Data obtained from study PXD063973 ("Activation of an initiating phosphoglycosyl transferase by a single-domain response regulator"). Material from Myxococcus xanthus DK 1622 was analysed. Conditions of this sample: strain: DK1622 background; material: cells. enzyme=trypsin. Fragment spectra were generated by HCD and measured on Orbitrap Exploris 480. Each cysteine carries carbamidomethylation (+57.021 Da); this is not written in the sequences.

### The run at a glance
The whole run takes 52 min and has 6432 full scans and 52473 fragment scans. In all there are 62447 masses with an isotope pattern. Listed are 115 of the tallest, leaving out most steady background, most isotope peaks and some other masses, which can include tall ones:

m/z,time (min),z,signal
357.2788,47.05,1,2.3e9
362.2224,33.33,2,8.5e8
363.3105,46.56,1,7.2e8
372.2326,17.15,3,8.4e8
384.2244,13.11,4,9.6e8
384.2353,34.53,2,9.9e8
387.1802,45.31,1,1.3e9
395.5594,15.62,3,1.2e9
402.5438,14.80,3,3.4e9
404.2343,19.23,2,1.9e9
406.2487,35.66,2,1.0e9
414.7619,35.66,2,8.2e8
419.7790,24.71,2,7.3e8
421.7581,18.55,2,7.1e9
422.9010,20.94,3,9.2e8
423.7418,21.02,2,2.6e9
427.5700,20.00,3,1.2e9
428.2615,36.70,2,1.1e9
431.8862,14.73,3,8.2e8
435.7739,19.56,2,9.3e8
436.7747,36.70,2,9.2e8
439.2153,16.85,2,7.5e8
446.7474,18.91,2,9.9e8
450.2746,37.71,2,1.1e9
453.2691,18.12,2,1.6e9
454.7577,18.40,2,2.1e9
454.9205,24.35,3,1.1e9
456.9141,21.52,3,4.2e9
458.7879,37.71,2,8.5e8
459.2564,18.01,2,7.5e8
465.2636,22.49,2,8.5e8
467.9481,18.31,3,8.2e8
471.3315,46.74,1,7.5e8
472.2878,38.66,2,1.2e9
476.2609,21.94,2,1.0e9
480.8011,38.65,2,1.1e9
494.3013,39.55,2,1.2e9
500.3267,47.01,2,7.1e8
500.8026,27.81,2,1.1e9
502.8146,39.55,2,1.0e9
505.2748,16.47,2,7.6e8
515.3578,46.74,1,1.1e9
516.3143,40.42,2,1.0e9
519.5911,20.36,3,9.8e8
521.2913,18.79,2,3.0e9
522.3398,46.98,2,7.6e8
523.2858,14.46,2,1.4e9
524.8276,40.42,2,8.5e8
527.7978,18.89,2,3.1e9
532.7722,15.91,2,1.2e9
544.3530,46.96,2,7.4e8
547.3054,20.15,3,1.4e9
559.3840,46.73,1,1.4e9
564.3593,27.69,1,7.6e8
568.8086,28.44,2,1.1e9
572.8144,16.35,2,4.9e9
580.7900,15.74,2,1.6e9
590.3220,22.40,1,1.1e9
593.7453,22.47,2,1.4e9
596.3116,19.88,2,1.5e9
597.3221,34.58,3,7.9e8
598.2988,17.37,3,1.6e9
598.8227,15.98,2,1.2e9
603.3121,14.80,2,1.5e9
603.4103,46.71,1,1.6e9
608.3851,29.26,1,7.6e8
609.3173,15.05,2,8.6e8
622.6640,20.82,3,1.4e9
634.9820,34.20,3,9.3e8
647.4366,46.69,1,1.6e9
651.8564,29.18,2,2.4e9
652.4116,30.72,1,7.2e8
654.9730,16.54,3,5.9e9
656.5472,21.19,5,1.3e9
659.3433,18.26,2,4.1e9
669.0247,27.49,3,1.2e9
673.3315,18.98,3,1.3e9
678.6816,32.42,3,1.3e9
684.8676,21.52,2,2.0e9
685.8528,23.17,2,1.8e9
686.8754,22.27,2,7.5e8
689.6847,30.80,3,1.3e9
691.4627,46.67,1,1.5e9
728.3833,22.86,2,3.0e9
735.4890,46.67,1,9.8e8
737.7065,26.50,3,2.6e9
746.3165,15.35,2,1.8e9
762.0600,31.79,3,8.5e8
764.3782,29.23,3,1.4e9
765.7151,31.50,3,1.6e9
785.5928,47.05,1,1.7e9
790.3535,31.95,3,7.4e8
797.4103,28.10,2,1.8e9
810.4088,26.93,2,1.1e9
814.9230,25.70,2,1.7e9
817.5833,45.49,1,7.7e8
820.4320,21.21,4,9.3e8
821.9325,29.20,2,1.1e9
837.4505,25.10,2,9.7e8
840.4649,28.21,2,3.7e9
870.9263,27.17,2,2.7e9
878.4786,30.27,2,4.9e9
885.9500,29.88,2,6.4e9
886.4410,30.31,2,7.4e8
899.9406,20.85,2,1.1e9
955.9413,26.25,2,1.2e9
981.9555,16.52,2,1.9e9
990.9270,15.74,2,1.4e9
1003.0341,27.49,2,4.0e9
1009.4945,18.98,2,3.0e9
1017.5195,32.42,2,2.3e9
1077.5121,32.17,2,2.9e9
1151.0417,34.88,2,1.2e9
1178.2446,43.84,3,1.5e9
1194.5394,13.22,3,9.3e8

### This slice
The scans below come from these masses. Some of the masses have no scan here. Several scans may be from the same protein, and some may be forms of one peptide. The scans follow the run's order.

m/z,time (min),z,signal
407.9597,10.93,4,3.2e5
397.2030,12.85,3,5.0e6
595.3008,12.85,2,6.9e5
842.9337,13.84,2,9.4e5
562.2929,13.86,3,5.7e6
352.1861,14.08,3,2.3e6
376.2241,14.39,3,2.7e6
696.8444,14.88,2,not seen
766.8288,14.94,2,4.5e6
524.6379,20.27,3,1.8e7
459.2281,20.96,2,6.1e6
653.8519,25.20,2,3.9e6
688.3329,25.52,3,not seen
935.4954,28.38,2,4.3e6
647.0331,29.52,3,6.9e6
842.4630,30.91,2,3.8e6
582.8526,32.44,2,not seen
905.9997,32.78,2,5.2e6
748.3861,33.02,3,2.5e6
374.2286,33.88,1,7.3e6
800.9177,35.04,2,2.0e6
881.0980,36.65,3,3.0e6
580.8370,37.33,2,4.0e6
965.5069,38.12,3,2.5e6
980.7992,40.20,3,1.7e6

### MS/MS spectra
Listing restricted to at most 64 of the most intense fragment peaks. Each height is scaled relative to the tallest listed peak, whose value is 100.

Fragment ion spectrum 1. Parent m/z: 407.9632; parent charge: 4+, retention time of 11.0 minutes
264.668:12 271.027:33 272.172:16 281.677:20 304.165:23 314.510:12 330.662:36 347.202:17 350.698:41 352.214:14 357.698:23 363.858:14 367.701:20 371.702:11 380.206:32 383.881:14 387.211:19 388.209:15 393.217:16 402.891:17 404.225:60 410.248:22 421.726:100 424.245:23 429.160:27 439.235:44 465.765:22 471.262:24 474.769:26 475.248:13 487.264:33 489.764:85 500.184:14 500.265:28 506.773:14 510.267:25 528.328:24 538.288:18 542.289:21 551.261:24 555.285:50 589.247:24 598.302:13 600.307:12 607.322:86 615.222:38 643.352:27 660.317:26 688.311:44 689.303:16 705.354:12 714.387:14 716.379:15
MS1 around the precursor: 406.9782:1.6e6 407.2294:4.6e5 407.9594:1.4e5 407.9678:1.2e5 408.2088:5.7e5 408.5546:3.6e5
Candidates, best first:
  MERDGVVGAADGAKPR, 0.90
Labelled peaks:
421.726 y9^2+
688.311 b6
643.352 y6
660.317 a6
589.247 b5
471.262 y10^2+
528.328 y5
551.261 b11^2+
357.698 y7^2+
272.172 y2
393.217 y8^2+
714.387 y7
598.302 y13-NH3^2+
264.668 y5^2+
314.510 y10^3+

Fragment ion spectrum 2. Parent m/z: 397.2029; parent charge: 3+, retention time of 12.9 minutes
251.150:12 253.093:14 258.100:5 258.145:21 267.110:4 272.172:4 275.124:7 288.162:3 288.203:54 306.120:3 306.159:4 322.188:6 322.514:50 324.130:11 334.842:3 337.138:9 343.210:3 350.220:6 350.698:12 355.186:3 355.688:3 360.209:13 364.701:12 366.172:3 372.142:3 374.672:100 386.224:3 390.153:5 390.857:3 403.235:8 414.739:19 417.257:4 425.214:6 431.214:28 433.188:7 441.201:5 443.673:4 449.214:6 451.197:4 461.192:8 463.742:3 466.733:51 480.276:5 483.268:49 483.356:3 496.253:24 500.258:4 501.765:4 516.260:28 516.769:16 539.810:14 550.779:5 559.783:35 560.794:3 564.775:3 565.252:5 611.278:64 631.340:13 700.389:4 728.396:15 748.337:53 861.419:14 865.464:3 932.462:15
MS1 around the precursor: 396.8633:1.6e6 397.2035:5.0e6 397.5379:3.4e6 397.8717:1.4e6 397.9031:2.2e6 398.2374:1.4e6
Candidates, best first:
  ASVALHDASYR, 0.99
Labelled peaks:
374.672 y6^2+
611.278 y5
748.337 y6
466.733 y8^2+
559.783 y10^2+
431.214 y7^2+
496.253 y4
258.145 b3
932.462 y8
253.093 HD internal
861.419 y7
251.150 LH internal
322.188 ALH internal
425.214 y3
550.779 y10-H2O^2+
Probably co-isolated: ADHHPDIDIR, 3+, precursor 396.86. Ions: y2 288.203, b3 324.130, b4 461.192, y5 631.340, y6 728.396

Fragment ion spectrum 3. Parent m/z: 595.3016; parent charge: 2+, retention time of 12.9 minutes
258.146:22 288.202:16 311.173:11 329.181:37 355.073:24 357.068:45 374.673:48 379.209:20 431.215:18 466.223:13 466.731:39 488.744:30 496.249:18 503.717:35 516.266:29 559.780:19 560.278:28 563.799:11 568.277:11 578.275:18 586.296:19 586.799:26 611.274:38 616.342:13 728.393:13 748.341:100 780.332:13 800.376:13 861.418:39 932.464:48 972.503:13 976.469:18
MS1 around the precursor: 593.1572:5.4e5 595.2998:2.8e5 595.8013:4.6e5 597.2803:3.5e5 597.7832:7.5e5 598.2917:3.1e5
The same neutral mass as scan 2, in a different charge state and at about the same time. The peaks in common include scan 2's y5, y6, y6^2+, y7, y7^2+, y8, y8^2+ and y10^2+.
Candidates, best first:
  ASVALHDASYR, 0.99
Labelled peaks:
748.341 y6
932.464 y8
374.673 y6^2+
861.418 y7
466.731 y8^2+
611.274 y5
329.181 b4
516.266 y9^2+
586.799 p-NH3^2+
258.146 b3
559.780 y10^2+
586.296 p-H2O^2+
431.215 y7^2+
496.249 y4
311.173 b4-H2O

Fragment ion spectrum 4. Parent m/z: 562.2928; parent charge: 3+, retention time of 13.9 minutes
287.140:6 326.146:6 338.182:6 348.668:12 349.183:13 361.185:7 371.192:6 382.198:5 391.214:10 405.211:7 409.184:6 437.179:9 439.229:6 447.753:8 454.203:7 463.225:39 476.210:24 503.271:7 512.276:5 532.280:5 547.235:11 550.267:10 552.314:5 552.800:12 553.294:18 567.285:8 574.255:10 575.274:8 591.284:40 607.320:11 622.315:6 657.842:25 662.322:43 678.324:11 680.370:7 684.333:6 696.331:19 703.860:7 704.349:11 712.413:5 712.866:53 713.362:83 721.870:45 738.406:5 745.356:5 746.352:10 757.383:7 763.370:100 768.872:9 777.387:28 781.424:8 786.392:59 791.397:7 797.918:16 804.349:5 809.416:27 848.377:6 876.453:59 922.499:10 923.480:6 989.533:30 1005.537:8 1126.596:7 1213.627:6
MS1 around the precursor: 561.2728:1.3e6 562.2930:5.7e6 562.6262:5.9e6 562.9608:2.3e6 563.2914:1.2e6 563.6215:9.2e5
Candidates, best first:
  LEQTSHLITAQNSSR, 0.99
Labelled peaks:
763.370 y7
713.362 y13-NH3^2+
786.392 y14^2+
876.453 y8
712.866 y13-H2O^2+
721.870 y13^2+
662.322 y6
591.284 y5
463.225 y4
989.533 y9
777.387 y14-H2O^2+
809.416 b7
657.842 y12^2+
696.331 b6
349.183 y3
348.668 b6^2+
678.324 b6-H2O
607.320 y11^2+
574.255 y5-NH3
922.499 b8
1005.537 b9-H2O
781.424 a7
791.397 b7-H2O
405.211 b7^2+
1126.596 y10
503.271 b9-H2O^2+
454.203 QTSH internal
439.229 TSHL internal
287.140 y5-H2O^2+
326.146 TSH internal
338.182 SHL internal
371.192 b3
1213.627 y11
512.276 b9^2+
745.356 y7-H2O

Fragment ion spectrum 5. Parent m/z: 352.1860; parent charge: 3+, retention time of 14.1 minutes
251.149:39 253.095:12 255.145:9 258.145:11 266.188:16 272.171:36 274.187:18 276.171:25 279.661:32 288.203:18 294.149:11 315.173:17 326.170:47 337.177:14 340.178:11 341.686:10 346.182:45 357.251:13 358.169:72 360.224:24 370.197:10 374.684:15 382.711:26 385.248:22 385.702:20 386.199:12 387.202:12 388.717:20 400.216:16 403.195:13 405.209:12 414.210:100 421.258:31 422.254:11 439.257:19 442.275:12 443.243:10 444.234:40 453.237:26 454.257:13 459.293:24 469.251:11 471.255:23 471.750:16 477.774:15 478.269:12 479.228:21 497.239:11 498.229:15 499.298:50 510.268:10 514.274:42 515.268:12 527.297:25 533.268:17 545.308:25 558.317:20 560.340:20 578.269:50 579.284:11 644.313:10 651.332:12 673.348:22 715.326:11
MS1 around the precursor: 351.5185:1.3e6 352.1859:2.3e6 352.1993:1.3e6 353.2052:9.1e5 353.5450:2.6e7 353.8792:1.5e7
Candidates, best first:
  QVGPDHFVR, 0.99
Labelled peaks:
414.210 y7^2+
346.182 p-H2O^3+
279.661 y4^2+
421.258 y3
673.348 y5
479.228 b5-H2O
385.702 y6^2+
558.317 y4
274.187 y2
337.177 y5^2+
405.209 y7-H2O^2+
497.239 b5

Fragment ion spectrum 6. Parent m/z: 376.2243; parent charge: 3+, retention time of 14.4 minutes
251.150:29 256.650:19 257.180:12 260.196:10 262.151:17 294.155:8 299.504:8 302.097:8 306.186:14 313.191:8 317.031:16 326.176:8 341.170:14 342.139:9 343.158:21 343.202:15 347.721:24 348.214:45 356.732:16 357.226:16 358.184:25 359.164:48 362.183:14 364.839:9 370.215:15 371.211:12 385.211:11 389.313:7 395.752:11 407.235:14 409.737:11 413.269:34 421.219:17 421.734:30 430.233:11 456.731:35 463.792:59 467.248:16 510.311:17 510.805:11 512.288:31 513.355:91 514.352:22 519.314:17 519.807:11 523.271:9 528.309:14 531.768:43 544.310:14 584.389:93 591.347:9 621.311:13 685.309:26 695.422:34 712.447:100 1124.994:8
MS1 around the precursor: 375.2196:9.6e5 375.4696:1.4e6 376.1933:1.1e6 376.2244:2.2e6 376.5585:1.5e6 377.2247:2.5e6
Candidates, best first:
  AETLQAPLKR, 0.99
Labelled peaks:
712.447 y6
584.389 y5
513.355 y4
463.792 y8^2+
348.214 y6-NH3^2+
695.422 y6-NH3
413.269 y7^2+
519.314 y9-H2O^2+
356.732 y6^2+
370.215 p-H2O^3+
528.309 y9^2+
257.180 y4^2+
519.807 y9-NH3^2+

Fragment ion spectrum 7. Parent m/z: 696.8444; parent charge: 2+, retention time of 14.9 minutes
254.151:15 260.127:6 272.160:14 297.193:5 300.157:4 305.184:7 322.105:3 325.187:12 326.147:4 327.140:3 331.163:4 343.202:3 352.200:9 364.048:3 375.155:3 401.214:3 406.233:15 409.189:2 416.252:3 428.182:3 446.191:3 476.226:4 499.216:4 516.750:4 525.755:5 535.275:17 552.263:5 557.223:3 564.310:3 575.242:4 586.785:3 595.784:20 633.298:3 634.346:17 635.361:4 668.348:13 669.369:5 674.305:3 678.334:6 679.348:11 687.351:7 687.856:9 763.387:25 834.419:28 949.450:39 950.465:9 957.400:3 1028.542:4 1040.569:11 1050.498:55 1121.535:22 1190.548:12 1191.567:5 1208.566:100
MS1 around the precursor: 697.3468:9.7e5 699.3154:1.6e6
Candidates, best first:
  AISATDAEVETASK, 0.99
Labelled peaks:
1208.566 y12
1050.498 y10
949.450 y9
834.419 y8
763.387 y7
1121.535 y11
595.784 y12-H2O^2+
535.275 y5
634.346 y6
254.151 b3-H2O
406.233 y4
272.160 b3
325.187 b4-H2O
1190.548 y12-H2O
305.184 y3
260.127 SAT internal
525.755 y10^2+
552.263 y11-H2O^2+
300.157 AEV internal
516.750 y10-H2O^2+
375.155 SATD internal
343.202 b4

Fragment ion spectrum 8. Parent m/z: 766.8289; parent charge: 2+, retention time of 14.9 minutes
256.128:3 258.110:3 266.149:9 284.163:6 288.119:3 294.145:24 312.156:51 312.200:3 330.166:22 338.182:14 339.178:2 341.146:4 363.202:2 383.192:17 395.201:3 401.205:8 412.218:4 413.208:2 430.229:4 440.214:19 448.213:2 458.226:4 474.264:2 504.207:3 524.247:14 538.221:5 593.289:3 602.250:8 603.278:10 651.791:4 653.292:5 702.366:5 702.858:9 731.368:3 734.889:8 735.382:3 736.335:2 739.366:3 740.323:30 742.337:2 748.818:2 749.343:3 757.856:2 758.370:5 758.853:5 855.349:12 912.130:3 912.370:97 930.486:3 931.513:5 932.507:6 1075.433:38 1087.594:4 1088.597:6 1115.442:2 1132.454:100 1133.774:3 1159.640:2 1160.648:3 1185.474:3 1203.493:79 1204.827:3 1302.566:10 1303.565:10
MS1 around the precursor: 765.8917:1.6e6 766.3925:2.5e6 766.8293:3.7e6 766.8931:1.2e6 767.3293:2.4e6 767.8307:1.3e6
Candidates, best first:
  ETVAGYGDSEGEYR, 0.99
Labelled peaks:
1132.454 y10
912.370 y8
1203.493 y11
312.156 b3-H2O
1075.433 y9
740.323 y6
330.166 b3
440.214 b5-H2O
383.192 b4-H2O
524.247 y4
338.182 y2
855.349 y7
603.278 b6-H2O
1303.565 y12 13C
1302.566 y12
602.250 y11^2+
401.205 b4
653.292 y5
538.221 y9^2+
458.226 b5
651.791 y12^2+
430.229 a5
1185.474 y11-H2O

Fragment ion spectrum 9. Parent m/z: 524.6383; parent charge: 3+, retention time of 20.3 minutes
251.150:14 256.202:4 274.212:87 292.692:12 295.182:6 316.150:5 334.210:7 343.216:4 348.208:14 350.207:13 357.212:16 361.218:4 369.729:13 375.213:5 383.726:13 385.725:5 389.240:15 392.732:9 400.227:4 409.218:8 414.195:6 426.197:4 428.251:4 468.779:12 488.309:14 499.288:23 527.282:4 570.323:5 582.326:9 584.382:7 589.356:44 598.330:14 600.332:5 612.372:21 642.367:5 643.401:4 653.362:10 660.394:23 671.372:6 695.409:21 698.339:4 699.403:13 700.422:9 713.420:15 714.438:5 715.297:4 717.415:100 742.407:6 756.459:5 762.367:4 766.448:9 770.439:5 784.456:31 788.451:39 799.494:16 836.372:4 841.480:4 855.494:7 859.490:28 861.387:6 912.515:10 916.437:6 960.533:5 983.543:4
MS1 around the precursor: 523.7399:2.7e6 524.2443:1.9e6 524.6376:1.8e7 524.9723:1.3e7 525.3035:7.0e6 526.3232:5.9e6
Candidates, best first: no reliable match

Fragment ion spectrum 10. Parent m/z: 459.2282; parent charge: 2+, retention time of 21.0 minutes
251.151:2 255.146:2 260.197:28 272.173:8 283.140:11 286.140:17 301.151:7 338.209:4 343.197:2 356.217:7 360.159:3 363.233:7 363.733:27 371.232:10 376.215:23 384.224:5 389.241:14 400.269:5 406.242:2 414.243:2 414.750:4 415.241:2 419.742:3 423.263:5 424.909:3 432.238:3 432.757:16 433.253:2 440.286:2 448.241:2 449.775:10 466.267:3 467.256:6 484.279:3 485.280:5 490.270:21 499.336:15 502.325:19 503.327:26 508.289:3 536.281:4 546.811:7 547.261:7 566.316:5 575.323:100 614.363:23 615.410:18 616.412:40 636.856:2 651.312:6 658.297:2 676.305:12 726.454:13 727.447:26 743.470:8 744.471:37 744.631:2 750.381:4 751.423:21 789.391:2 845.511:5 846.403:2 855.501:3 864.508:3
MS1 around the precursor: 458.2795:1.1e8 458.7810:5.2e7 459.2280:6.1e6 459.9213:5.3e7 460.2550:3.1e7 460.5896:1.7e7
Candidates, best first:
  AGLEDAWR, 0.90
Labelled peaks:
676.305 y5
547.261 y4
432.238 y3
846.403 y7
789.391 y6
658.297 y5-H2O
Probably co-isolated: DIGIDLHDVKPR, 3+, precursor 459.92. Ions: y2 272.173, b3 286.140, y3 400.269, y4 499.336, y5 614.363, y6 751.423, y7 864.508

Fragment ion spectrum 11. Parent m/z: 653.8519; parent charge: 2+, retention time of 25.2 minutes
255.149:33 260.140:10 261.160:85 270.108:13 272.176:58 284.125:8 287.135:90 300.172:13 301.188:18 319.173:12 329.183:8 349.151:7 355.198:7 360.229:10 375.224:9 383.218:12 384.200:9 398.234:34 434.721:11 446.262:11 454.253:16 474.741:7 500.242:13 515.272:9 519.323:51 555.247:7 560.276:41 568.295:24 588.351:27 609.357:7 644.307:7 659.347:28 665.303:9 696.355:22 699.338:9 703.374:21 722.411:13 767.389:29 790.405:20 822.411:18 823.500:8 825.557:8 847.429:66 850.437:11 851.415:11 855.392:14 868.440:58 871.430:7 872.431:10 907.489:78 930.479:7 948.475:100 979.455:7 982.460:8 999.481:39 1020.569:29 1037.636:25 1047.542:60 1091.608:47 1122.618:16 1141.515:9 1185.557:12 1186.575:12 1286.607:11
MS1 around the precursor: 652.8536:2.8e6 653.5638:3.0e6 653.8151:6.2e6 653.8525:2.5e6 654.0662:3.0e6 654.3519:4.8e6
Candidates, best first:
  SQAIGQYLAEVK, 0.99
Labelled peaks:
287.135 b3
907.489 y8
1091.608 y10
1020.569 y9
454.253 y8^2+
270.108 b3-NH3
722.411 y6
446.262 y4
375.224 y3
349.151 GQY internal
Probably co-isolated: WLEDEKAPEVQTWMTAQNAHAR, 4+, precursor 653.56. Ions: b2 300.172, y3 383.218, y5 568.295, y6 696.355, y7 767.389, y8 868.440, y9 999.481, y10 1185.557, y11 1286.607

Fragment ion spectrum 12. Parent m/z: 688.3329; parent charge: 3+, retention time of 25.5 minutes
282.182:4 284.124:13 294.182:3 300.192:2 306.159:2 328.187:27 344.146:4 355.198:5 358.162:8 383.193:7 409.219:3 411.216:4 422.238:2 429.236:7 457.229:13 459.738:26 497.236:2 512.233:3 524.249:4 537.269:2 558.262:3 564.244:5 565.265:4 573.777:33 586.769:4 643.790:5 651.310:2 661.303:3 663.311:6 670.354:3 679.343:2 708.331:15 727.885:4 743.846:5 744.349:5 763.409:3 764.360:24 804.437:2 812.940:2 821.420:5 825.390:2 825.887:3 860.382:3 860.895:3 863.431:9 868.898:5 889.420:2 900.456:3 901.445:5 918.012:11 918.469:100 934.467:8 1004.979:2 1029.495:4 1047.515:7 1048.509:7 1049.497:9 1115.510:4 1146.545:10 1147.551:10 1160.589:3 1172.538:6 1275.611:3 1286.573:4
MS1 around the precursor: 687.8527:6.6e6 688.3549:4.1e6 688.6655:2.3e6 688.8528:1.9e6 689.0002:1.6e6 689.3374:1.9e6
Candidates, best first:
  INVSYSLNGPEDIHDSFR, 0.90
Labelled peaks:
1172.538 y10
744.349 y13^2+ 13C
743.846 y13^2+
643.790 y11^2+
868.898 y15^2+
1286.573 y11
524.249 y4
1115.510 y9
586.769 y10^2+
661.303 y5
409.219 y3
860.382 y15-NH3^2+
558.262 y9^2+
825.887 y14^2+ 13C
889.420 y7
825.390 y14^2+

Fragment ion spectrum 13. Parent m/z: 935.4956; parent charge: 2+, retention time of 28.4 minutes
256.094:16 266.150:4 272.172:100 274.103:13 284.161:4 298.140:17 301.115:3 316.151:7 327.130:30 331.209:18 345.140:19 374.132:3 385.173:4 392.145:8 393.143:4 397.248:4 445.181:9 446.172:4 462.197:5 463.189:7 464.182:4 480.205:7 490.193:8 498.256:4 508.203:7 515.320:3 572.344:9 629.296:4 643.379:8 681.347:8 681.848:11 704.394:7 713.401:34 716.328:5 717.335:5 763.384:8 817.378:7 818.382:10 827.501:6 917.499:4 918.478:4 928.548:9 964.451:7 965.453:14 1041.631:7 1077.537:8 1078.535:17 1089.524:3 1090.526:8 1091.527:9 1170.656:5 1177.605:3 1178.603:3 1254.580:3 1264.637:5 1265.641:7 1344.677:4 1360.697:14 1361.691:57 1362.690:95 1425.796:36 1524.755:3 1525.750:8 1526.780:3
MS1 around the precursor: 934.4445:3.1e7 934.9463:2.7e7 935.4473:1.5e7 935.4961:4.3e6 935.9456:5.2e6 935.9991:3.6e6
Candidates, best first:
  DSLEPGTELTLAAGPATVK, 0.99
Labelled peaks:
1425.796 y15
713.401 y15^2+
298.140 b3-H2O
928.548 y10
572.344 y6
643.379 y7
704.394 y15-H2O^2+
1041.631 y11
316.151 b3
827.501 y9
515.320 y5
Probably co-isolated: DGTAYPSVLFTSGANDPR, 2+, precursor 934.45. Ions: y2 272.172, b3 274.103, b4 345.140, b5 508.203, y6 629.296, y7 716.328, y8 817.378, y9 964.451, y10 1077.537, y13 1360.697

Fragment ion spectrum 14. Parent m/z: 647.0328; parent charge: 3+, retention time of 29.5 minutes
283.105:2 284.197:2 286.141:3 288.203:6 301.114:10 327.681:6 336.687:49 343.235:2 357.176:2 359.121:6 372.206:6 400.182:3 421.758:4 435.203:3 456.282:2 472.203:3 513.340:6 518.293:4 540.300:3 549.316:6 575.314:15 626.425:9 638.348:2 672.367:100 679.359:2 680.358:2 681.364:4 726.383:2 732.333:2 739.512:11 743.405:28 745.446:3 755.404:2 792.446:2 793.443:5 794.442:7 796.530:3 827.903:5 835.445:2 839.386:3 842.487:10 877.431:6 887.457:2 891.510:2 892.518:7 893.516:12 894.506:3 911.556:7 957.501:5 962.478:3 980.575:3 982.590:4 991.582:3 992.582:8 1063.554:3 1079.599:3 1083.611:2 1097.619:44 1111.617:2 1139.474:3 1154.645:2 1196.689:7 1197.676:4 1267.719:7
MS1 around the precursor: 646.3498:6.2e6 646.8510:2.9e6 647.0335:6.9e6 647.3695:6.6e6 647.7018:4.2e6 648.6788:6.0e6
Candidates, best first:
  KLTGLLLGDADVAPGTELR, 0.99
Labelled peaks:
672.367 y6
336.687 y6^2+
1097.619 b11
743.405 y7
575.314 y5
739.512 b7
626.425 b6
1196.689 b12
911.556 b9
1267.719 b13
372.206 y7^2+
288.203 y2
549.316 b11^2+
359.121 GDAD internal
513.340 b5
327.681 y6-H2O^2+
957.501 y9
518.293 y4
982.590 b10
286.141 LGD internal
796.530 b8
456.282 b9^2+
726.383 y7-NH3
343.235 b3
357.176 LGDA internal
284.197 GLL internal

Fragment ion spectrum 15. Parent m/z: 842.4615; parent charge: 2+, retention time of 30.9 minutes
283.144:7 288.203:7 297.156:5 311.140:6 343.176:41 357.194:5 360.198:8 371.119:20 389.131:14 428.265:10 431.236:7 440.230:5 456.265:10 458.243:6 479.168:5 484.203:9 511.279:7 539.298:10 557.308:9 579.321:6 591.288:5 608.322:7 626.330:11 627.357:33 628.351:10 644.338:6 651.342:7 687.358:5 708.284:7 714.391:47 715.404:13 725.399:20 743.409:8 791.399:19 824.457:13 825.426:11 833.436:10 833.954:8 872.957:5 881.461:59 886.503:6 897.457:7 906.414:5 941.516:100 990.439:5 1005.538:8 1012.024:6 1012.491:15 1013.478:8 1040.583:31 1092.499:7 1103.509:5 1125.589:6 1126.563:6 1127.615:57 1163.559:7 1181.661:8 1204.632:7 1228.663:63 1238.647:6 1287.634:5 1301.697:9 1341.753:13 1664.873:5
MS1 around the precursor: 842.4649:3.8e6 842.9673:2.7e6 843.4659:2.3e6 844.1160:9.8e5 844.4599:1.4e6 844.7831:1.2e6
Candidates, best first:
  VGWLTSVVQSPVAGQR, 0.99
Labelled peaks:
941.516 y9
1228.663 y12
1127.615 y11
714.391 y7
343.176 b3
627.357 y6
1040.583 y10
725.399 b7-H2O
1341.753 y13
626.330 b6-H2O
825.426 y8-NH3
428.265 a4
456.265 b4
539.298 b5-H2O
557.308 b5
360.198 y3
743.409 b7
833.954 p-NH3^2+
431.236 y4
644.338 b6
357.194 GWL internal

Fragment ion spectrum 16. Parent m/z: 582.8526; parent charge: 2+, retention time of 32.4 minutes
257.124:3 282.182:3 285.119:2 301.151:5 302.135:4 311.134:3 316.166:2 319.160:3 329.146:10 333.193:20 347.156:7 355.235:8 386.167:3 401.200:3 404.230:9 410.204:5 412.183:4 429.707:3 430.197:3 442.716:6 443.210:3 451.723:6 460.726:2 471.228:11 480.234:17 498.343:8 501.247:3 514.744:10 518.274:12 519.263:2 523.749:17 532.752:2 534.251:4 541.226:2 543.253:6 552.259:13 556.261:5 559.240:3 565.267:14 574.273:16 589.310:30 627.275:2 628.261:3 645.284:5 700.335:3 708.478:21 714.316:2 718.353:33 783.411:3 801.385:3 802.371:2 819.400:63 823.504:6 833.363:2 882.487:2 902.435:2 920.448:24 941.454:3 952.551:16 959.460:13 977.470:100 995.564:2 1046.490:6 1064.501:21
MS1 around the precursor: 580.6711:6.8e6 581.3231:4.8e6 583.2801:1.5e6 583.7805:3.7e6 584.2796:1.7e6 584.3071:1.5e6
Candidates, best first:
  LVEDPIPLLR, 0.90
Labelled peaks:
708.478 y6
952.551 y8
498.343 y4
823.504 y7

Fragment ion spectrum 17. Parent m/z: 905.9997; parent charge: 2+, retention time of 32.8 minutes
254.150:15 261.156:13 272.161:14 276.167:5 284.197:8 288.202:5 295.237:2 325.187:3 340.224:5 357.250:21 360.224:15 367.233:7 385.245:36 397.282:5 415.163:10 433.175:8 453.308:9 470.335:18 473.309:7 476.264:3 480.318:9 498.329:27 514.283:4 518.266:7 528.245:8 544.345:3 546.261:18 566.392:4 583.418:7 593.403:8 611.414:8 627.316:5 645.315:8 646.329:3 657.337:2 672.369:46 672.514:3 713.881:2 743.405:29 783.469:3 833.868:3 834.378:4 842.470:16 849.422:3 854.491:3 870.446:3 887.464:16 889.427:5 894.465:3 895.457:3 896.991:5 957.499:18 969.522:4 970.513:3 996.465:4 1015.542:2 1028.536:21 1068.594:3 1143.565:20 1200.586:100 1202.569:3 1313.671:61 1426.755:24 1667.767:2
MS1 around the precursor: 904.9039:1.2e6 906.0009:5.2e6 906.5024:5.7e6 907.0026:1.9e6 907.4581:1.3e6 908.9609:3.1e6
Relative to scan 14, this peptide measures about 128.09 Da lighter. Shared peaks include that scan's y2, y6, y7 and y9. Shifted by that mass: scan 14's b5 to 385.245 (b4 here), b6 to 498.329 (b5 here), b7 to 611.414 (b6 here), b9 to 783.469 (b8 here), b10 to 854.491 (b9 here).
Candidates, best first:
  LTGLLLGDADVAPGTELR, 0.99
Labelled peaks:
1200.586 y12
1313.671 y13
672.369 y6
385.245 b4
743.405 y7
498.329 b5
1426.755 y14
357.250 a4
1028.536 y10
1143.565 y11
470.335 a5
957.499 y9
842.470 y8
254.150 b3-H2O
272.161 b3
480.318 b5-H2O
611.414 b6
284.197 GLL internal
593.403 b6-H2O
583.418 a6
367.233 b4-H2O
896.991 p-H2O^2+
288.202 y2
397.282 GLLL internal
969.522 b10
854.491 b9
325.187 VAPG internal
1068.594 b11
783.469 b8
657.337 y13^2+
713.881 y14^2+

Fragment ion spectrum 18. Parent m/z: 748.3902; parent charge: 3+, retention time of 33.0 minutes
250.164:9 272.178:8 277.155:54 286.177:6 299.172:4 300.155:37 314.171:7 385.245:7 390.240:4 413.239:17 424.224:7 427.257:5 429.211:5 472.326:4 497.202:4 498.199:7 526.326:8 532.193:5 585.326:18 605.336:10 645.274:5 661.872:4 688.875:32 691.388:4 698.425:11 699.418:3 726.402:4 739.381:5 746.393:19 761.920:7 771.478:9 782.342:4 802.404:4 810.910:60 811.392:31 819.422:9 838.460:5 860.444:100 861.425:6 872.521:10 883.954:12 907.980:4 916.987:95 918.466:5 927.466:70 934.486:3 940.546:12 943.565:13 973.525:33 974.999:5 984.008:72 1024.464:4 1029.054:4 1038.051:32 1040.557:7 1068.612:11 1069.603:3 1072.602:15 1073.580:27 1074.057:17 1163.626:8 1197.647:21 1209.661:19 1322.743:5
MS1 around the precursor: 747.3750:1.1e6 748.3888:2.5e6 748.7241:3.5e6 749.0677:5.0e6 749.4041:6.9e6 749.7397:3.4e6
Candidates, best first:
  YLISEDAELHEATGELALLR, 0.99
Labelled peaks:
984.008 y18^2+
927.466 y17^2+
810.910 y15-NH3^2+
277.155 b2
300.155 GEL internal
1209.661 y11
1072.602 y10
943.565 y9
883.954 y16^2+
605.336 y11^2+
872.521 y8
819.422 y15^2+
771.478 y7
761.920 y14^2+
314.171 AEL internal
1040.557 y19^2+
1322.743 y12
427.257 ELAL internal
918.466 y17-H2O^2+
974.999 y18-H2O^2+
661.872 y12^2+
390.240 b3
726.402 y13^2+
472.326 y4

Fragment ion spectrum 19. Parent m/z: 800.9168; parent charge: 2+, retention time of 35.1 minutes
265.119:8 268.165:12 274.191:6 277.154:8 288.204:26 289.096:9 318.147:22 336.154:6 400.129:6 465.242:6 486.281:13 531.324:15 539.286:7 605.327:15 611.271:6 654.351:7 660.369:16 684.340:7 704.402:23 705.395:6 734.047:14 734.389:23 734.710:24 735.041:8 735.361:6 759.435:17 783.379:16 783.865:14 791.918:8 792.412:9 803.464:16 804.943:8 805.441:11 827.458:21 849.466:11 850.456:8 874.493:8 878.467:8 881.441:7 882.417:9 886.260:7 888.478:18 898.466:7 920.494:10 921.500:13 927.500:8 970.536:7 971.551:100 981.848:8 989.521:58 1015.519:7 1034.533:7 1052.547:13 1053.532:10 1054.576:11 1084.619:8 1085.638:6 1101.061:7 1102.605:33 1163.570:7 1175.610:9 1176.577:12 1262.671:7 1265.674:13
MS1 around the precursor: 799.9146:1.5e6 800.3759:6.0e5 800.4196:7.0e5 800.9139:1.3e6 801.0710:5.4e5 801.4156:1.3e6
Candidates, best first:
  FSTYLTEVEATLAR, 0.99
Labelled peaks:
989.521 y9
1102.605 y10
318.147 b3-H2O
888.478 y8
759.435 y7
660.369 y6
531.324 y5
1265.674 y11
792.412 p-H2O^2+ 13C
791.918 p-H2O^2+
336.154 b3
Probably co-isolated: EVDNGLATVECQLPAVVTTDLR, 3+, precursor 800.74. Ions: y2 288.204, y5 605.327, y7 803.464, y8 874.493, y9 971.551

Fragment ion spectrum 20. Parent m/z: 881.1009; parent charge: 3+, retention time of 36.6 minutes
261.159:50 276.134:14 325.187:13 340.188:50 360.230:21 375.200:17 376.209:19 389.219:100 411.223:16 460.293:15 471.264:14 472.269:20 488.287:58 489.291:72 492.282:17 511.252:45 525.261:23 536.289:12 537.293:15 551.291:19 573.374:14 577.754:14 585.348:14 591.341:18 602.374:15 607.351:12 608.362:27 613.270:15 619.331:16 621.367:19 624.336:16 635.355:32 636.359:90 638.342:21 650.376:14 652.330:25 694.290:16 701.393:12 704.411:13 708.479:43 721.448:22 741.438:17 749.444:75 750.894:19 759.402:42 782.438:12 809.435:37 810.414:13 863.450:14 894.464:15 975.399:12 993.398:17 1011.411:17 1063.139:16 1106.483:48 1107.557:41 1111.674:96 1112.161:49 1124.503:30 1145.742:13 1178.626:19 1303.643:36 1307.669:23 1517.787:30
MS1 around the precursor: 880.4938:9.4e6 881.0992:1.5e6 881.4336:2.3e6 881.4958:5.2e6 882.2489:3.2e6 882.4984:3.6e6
Candidates, best first:
  YGQDMVDTTIPLEANLANAISYNK, 0.90
Labelled peaks:
261.159 y2
340.188 PLE internal
1106.483 b10-H2O
511.252 y4
759.402 y14^2+
1517.787 y14
1124.503 b10
1307.669 y12
1178.626 y11
750.894 y14-NH3^2+
993.398 b9-H2O
1011.411 b9
624.336 y5
411.223 PLEA internal
694.290 b6

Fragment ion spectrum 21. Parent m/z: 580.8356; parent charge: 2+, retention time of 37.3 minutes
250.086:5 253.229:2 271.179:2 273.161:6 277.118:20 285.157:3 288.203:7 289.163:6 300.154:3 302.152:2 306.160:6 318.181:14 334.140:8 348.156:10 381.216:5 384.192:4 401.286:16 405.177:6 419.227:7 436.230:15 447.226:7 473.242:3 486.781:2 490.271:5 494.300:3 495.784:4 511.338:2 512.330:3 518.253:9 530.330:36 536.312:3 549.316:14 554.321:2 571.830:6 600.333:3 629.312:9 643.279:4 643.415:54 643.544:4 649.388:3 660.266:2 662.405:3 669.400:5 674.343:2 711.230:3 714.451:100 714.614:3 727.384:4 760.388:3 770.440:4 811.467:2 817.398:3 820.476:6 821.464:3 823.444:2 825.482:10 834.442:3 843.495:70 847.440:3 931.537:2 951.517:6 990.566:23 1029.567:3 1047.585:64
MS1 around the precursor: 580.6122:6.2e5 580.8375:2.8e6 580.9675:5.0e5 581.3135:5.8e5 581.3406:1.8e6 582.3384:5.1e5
Candidates, best first:
  LGFEALELLR, 0.99
Labelled peaks:
714.451 y6
843.495 y7
1047.585 y9
643.415 y5
530.330 y4
990.566 y8
277.118 FE internal
401.286 y3
318.181 b3
825.482 y7-H2O
348.156 FEA internal
334.140 GFE internal
288.203 y2
419.227 a4
447.226 b4
405.177 GFEA internal
571.830 p-H2O^2+
495.784 y8^2+
1029.567 y9-H2O
760.388 b7
271.179 y2-NH3
486.781 y8-H2O^2+

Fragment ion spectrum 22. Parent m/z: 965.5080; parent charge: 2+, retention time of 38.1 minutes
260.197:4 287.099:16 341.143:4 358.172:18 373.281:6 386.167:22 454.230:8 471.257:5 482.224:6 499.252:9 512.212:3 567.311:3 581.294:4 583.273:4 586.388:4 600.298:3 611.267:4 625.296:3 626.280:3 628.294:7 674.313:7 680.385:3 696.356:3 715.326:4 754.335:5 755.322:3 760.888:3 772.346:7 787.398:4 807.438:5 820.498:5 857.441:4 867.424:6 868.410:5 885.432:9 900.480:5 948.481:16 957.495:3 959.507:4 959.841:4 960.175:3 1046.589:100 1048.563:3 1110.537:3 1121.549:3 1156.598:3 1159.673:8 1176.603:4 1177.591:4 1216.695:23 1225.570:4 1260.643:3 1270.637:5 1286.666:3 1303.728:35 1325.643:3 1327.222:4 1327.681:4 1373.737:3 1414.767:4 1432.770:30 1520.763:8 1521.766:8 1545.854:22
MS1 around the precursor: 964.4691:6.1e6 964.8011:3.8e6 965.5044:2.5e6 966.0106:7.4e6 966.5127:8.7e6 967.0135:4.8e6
Candidates, best first: no peptide assigned

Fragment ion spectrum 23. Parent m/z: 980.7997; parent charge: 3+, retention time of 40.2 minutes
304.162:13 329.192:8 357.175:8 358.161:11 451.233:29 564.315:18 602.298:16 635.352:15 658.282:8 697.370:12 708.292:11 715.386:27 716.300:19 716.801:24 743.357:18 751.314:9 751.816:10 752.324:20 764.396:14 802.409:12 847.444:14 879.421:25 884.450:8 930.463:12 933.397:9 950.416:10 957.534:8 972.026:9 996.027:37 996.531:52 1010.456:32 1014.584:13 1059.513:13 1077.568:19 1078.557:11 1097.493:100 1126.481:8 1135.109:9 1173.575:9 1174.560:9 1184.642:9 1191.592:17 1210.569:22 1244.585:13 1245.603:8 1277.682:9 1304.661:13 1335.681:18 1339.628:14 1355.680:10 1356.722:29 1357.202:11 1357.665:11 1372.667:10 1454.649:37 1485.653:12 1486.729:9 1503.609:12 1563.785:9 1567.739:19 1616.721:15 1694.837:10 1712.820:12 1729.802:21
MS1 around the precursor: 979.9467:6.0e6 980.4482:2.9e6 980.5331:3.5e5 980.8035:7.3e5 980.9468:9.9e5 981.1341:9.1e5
Candidates, best first:
  TGAMQLLSGAENAQLDEISMDEALFER with an M+1 precursor, 0.99
Labelled peaks:
1097.493 y9
1454.649 y12
1010.456 y8
451.233 y3
715.386 b7
879.421 y7
1210.569 y10
1729.802 b17
1567.739 y13
564.315 y4
602.298 b6
635.352 y5
1339.628 y11
764.396 y6
304.162 y2
1059.513 b11
1244.585 b13
930.463 b10
697.370 b7-H2O
802.409 b8
358.161 LDE internal
1372.667 b14
1173.575 b12
357.175 QLD internal

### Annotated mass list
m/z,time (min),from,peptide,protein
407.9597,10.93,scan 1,MERDGVVGAADGAKPR,FtsK/SpoIIIE family protein (Q1DCA6)
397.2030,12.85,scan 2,ASVALHDASYR,gcvT
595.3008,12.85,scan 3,ASVALHDASYR,gcvT
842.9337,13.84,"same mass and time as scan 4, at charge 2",LEQTSHLITAQNSSR,Radical SAM domain protein (Q1D1Z8)
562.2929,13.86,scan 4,LEQTSHLITAQNSSR,Radical SAM domain protein (Q1D1Z8)
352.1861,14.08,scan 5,QVGPDHFVR,Radical SAM domain protein (Q1D1Z8)
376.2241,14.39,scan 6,AETLQAPLKR,Conserved domain protein (Q1DBJ1)
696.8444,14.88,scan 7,AISATDAEVETASK,Conserved domain protein (Q1DBJ1)
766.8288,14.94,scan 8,ETVAGYGDSEGEYR,gcvT
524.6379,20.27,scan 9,unassigned,-
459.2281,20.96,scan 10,AGLEDAWR,gcvT
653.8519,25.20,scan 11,SQAIGQYLAEVK,Conserved domain protein (Q1DBJ1)
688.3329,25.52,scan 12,INVSYSLNGPEDIHDSFR,Radical SAM domain protein (Q1D1Z8)
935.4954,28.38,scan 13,DSLEPGTELTLAAGPATVK,gcvT
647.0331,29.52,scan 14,KLTGLLLGDADVAPGTELR,gcvT
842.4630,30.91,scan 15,VGWLTSVVQSPVAGQR,gcvT
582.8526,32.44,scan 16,LVEDPIPLLR,Radical SAM domain protein (Q1D1Z8)
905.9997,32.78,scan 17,LTGLLLGDADVAPGTELR,gcvT
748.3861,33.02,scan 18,YLISEDAELHEATGELALLR,gcvT
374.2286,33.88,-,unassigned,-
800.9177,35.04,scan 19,FSTYLTEVEATLAR,Conserved domain protein (Q1DBJ1)
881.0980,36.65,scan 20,YGQDMVDTTIPLEANLANAISYNK,gcvT
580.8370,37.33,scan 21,LGFEALELLR,gcvT
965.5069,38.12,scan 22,unassigned,-
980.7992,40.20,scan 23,TGAMQLLSGAENAQLDEISMDEALFER with an M+1 precursor,Radical SAM domain protein (Q1D1Z8)

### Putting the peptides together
- Scans 2, 3, 8, 10, 13, 14, 15, 17, 18, 20 and 21: 10 peptides of Glycine cleavage system T protein (gcvT, Q1CYQ7). These scans cover residues 24-37, 41-51, 125-144, 200-207, 221-230, 238-261, 282-300, 306-321 and 330-348 of its 356 residues.
- Scans 4, 5, 12, 16 and 23: 5 peptides of Radical SAM domain protein (MXAN_5172, Q1D1Z8). These scans cover residues 21-29, 33-74, 202-219 and 458-467 of its 501 residues.
- Scans 6, 7, 11 and 19: 4 peptides of Conserved domain protein (MXAN_1732, Q1DBJ1). These scans cover residues 172-185, 338-349, 547-560 and 689-698 of its 781 residues.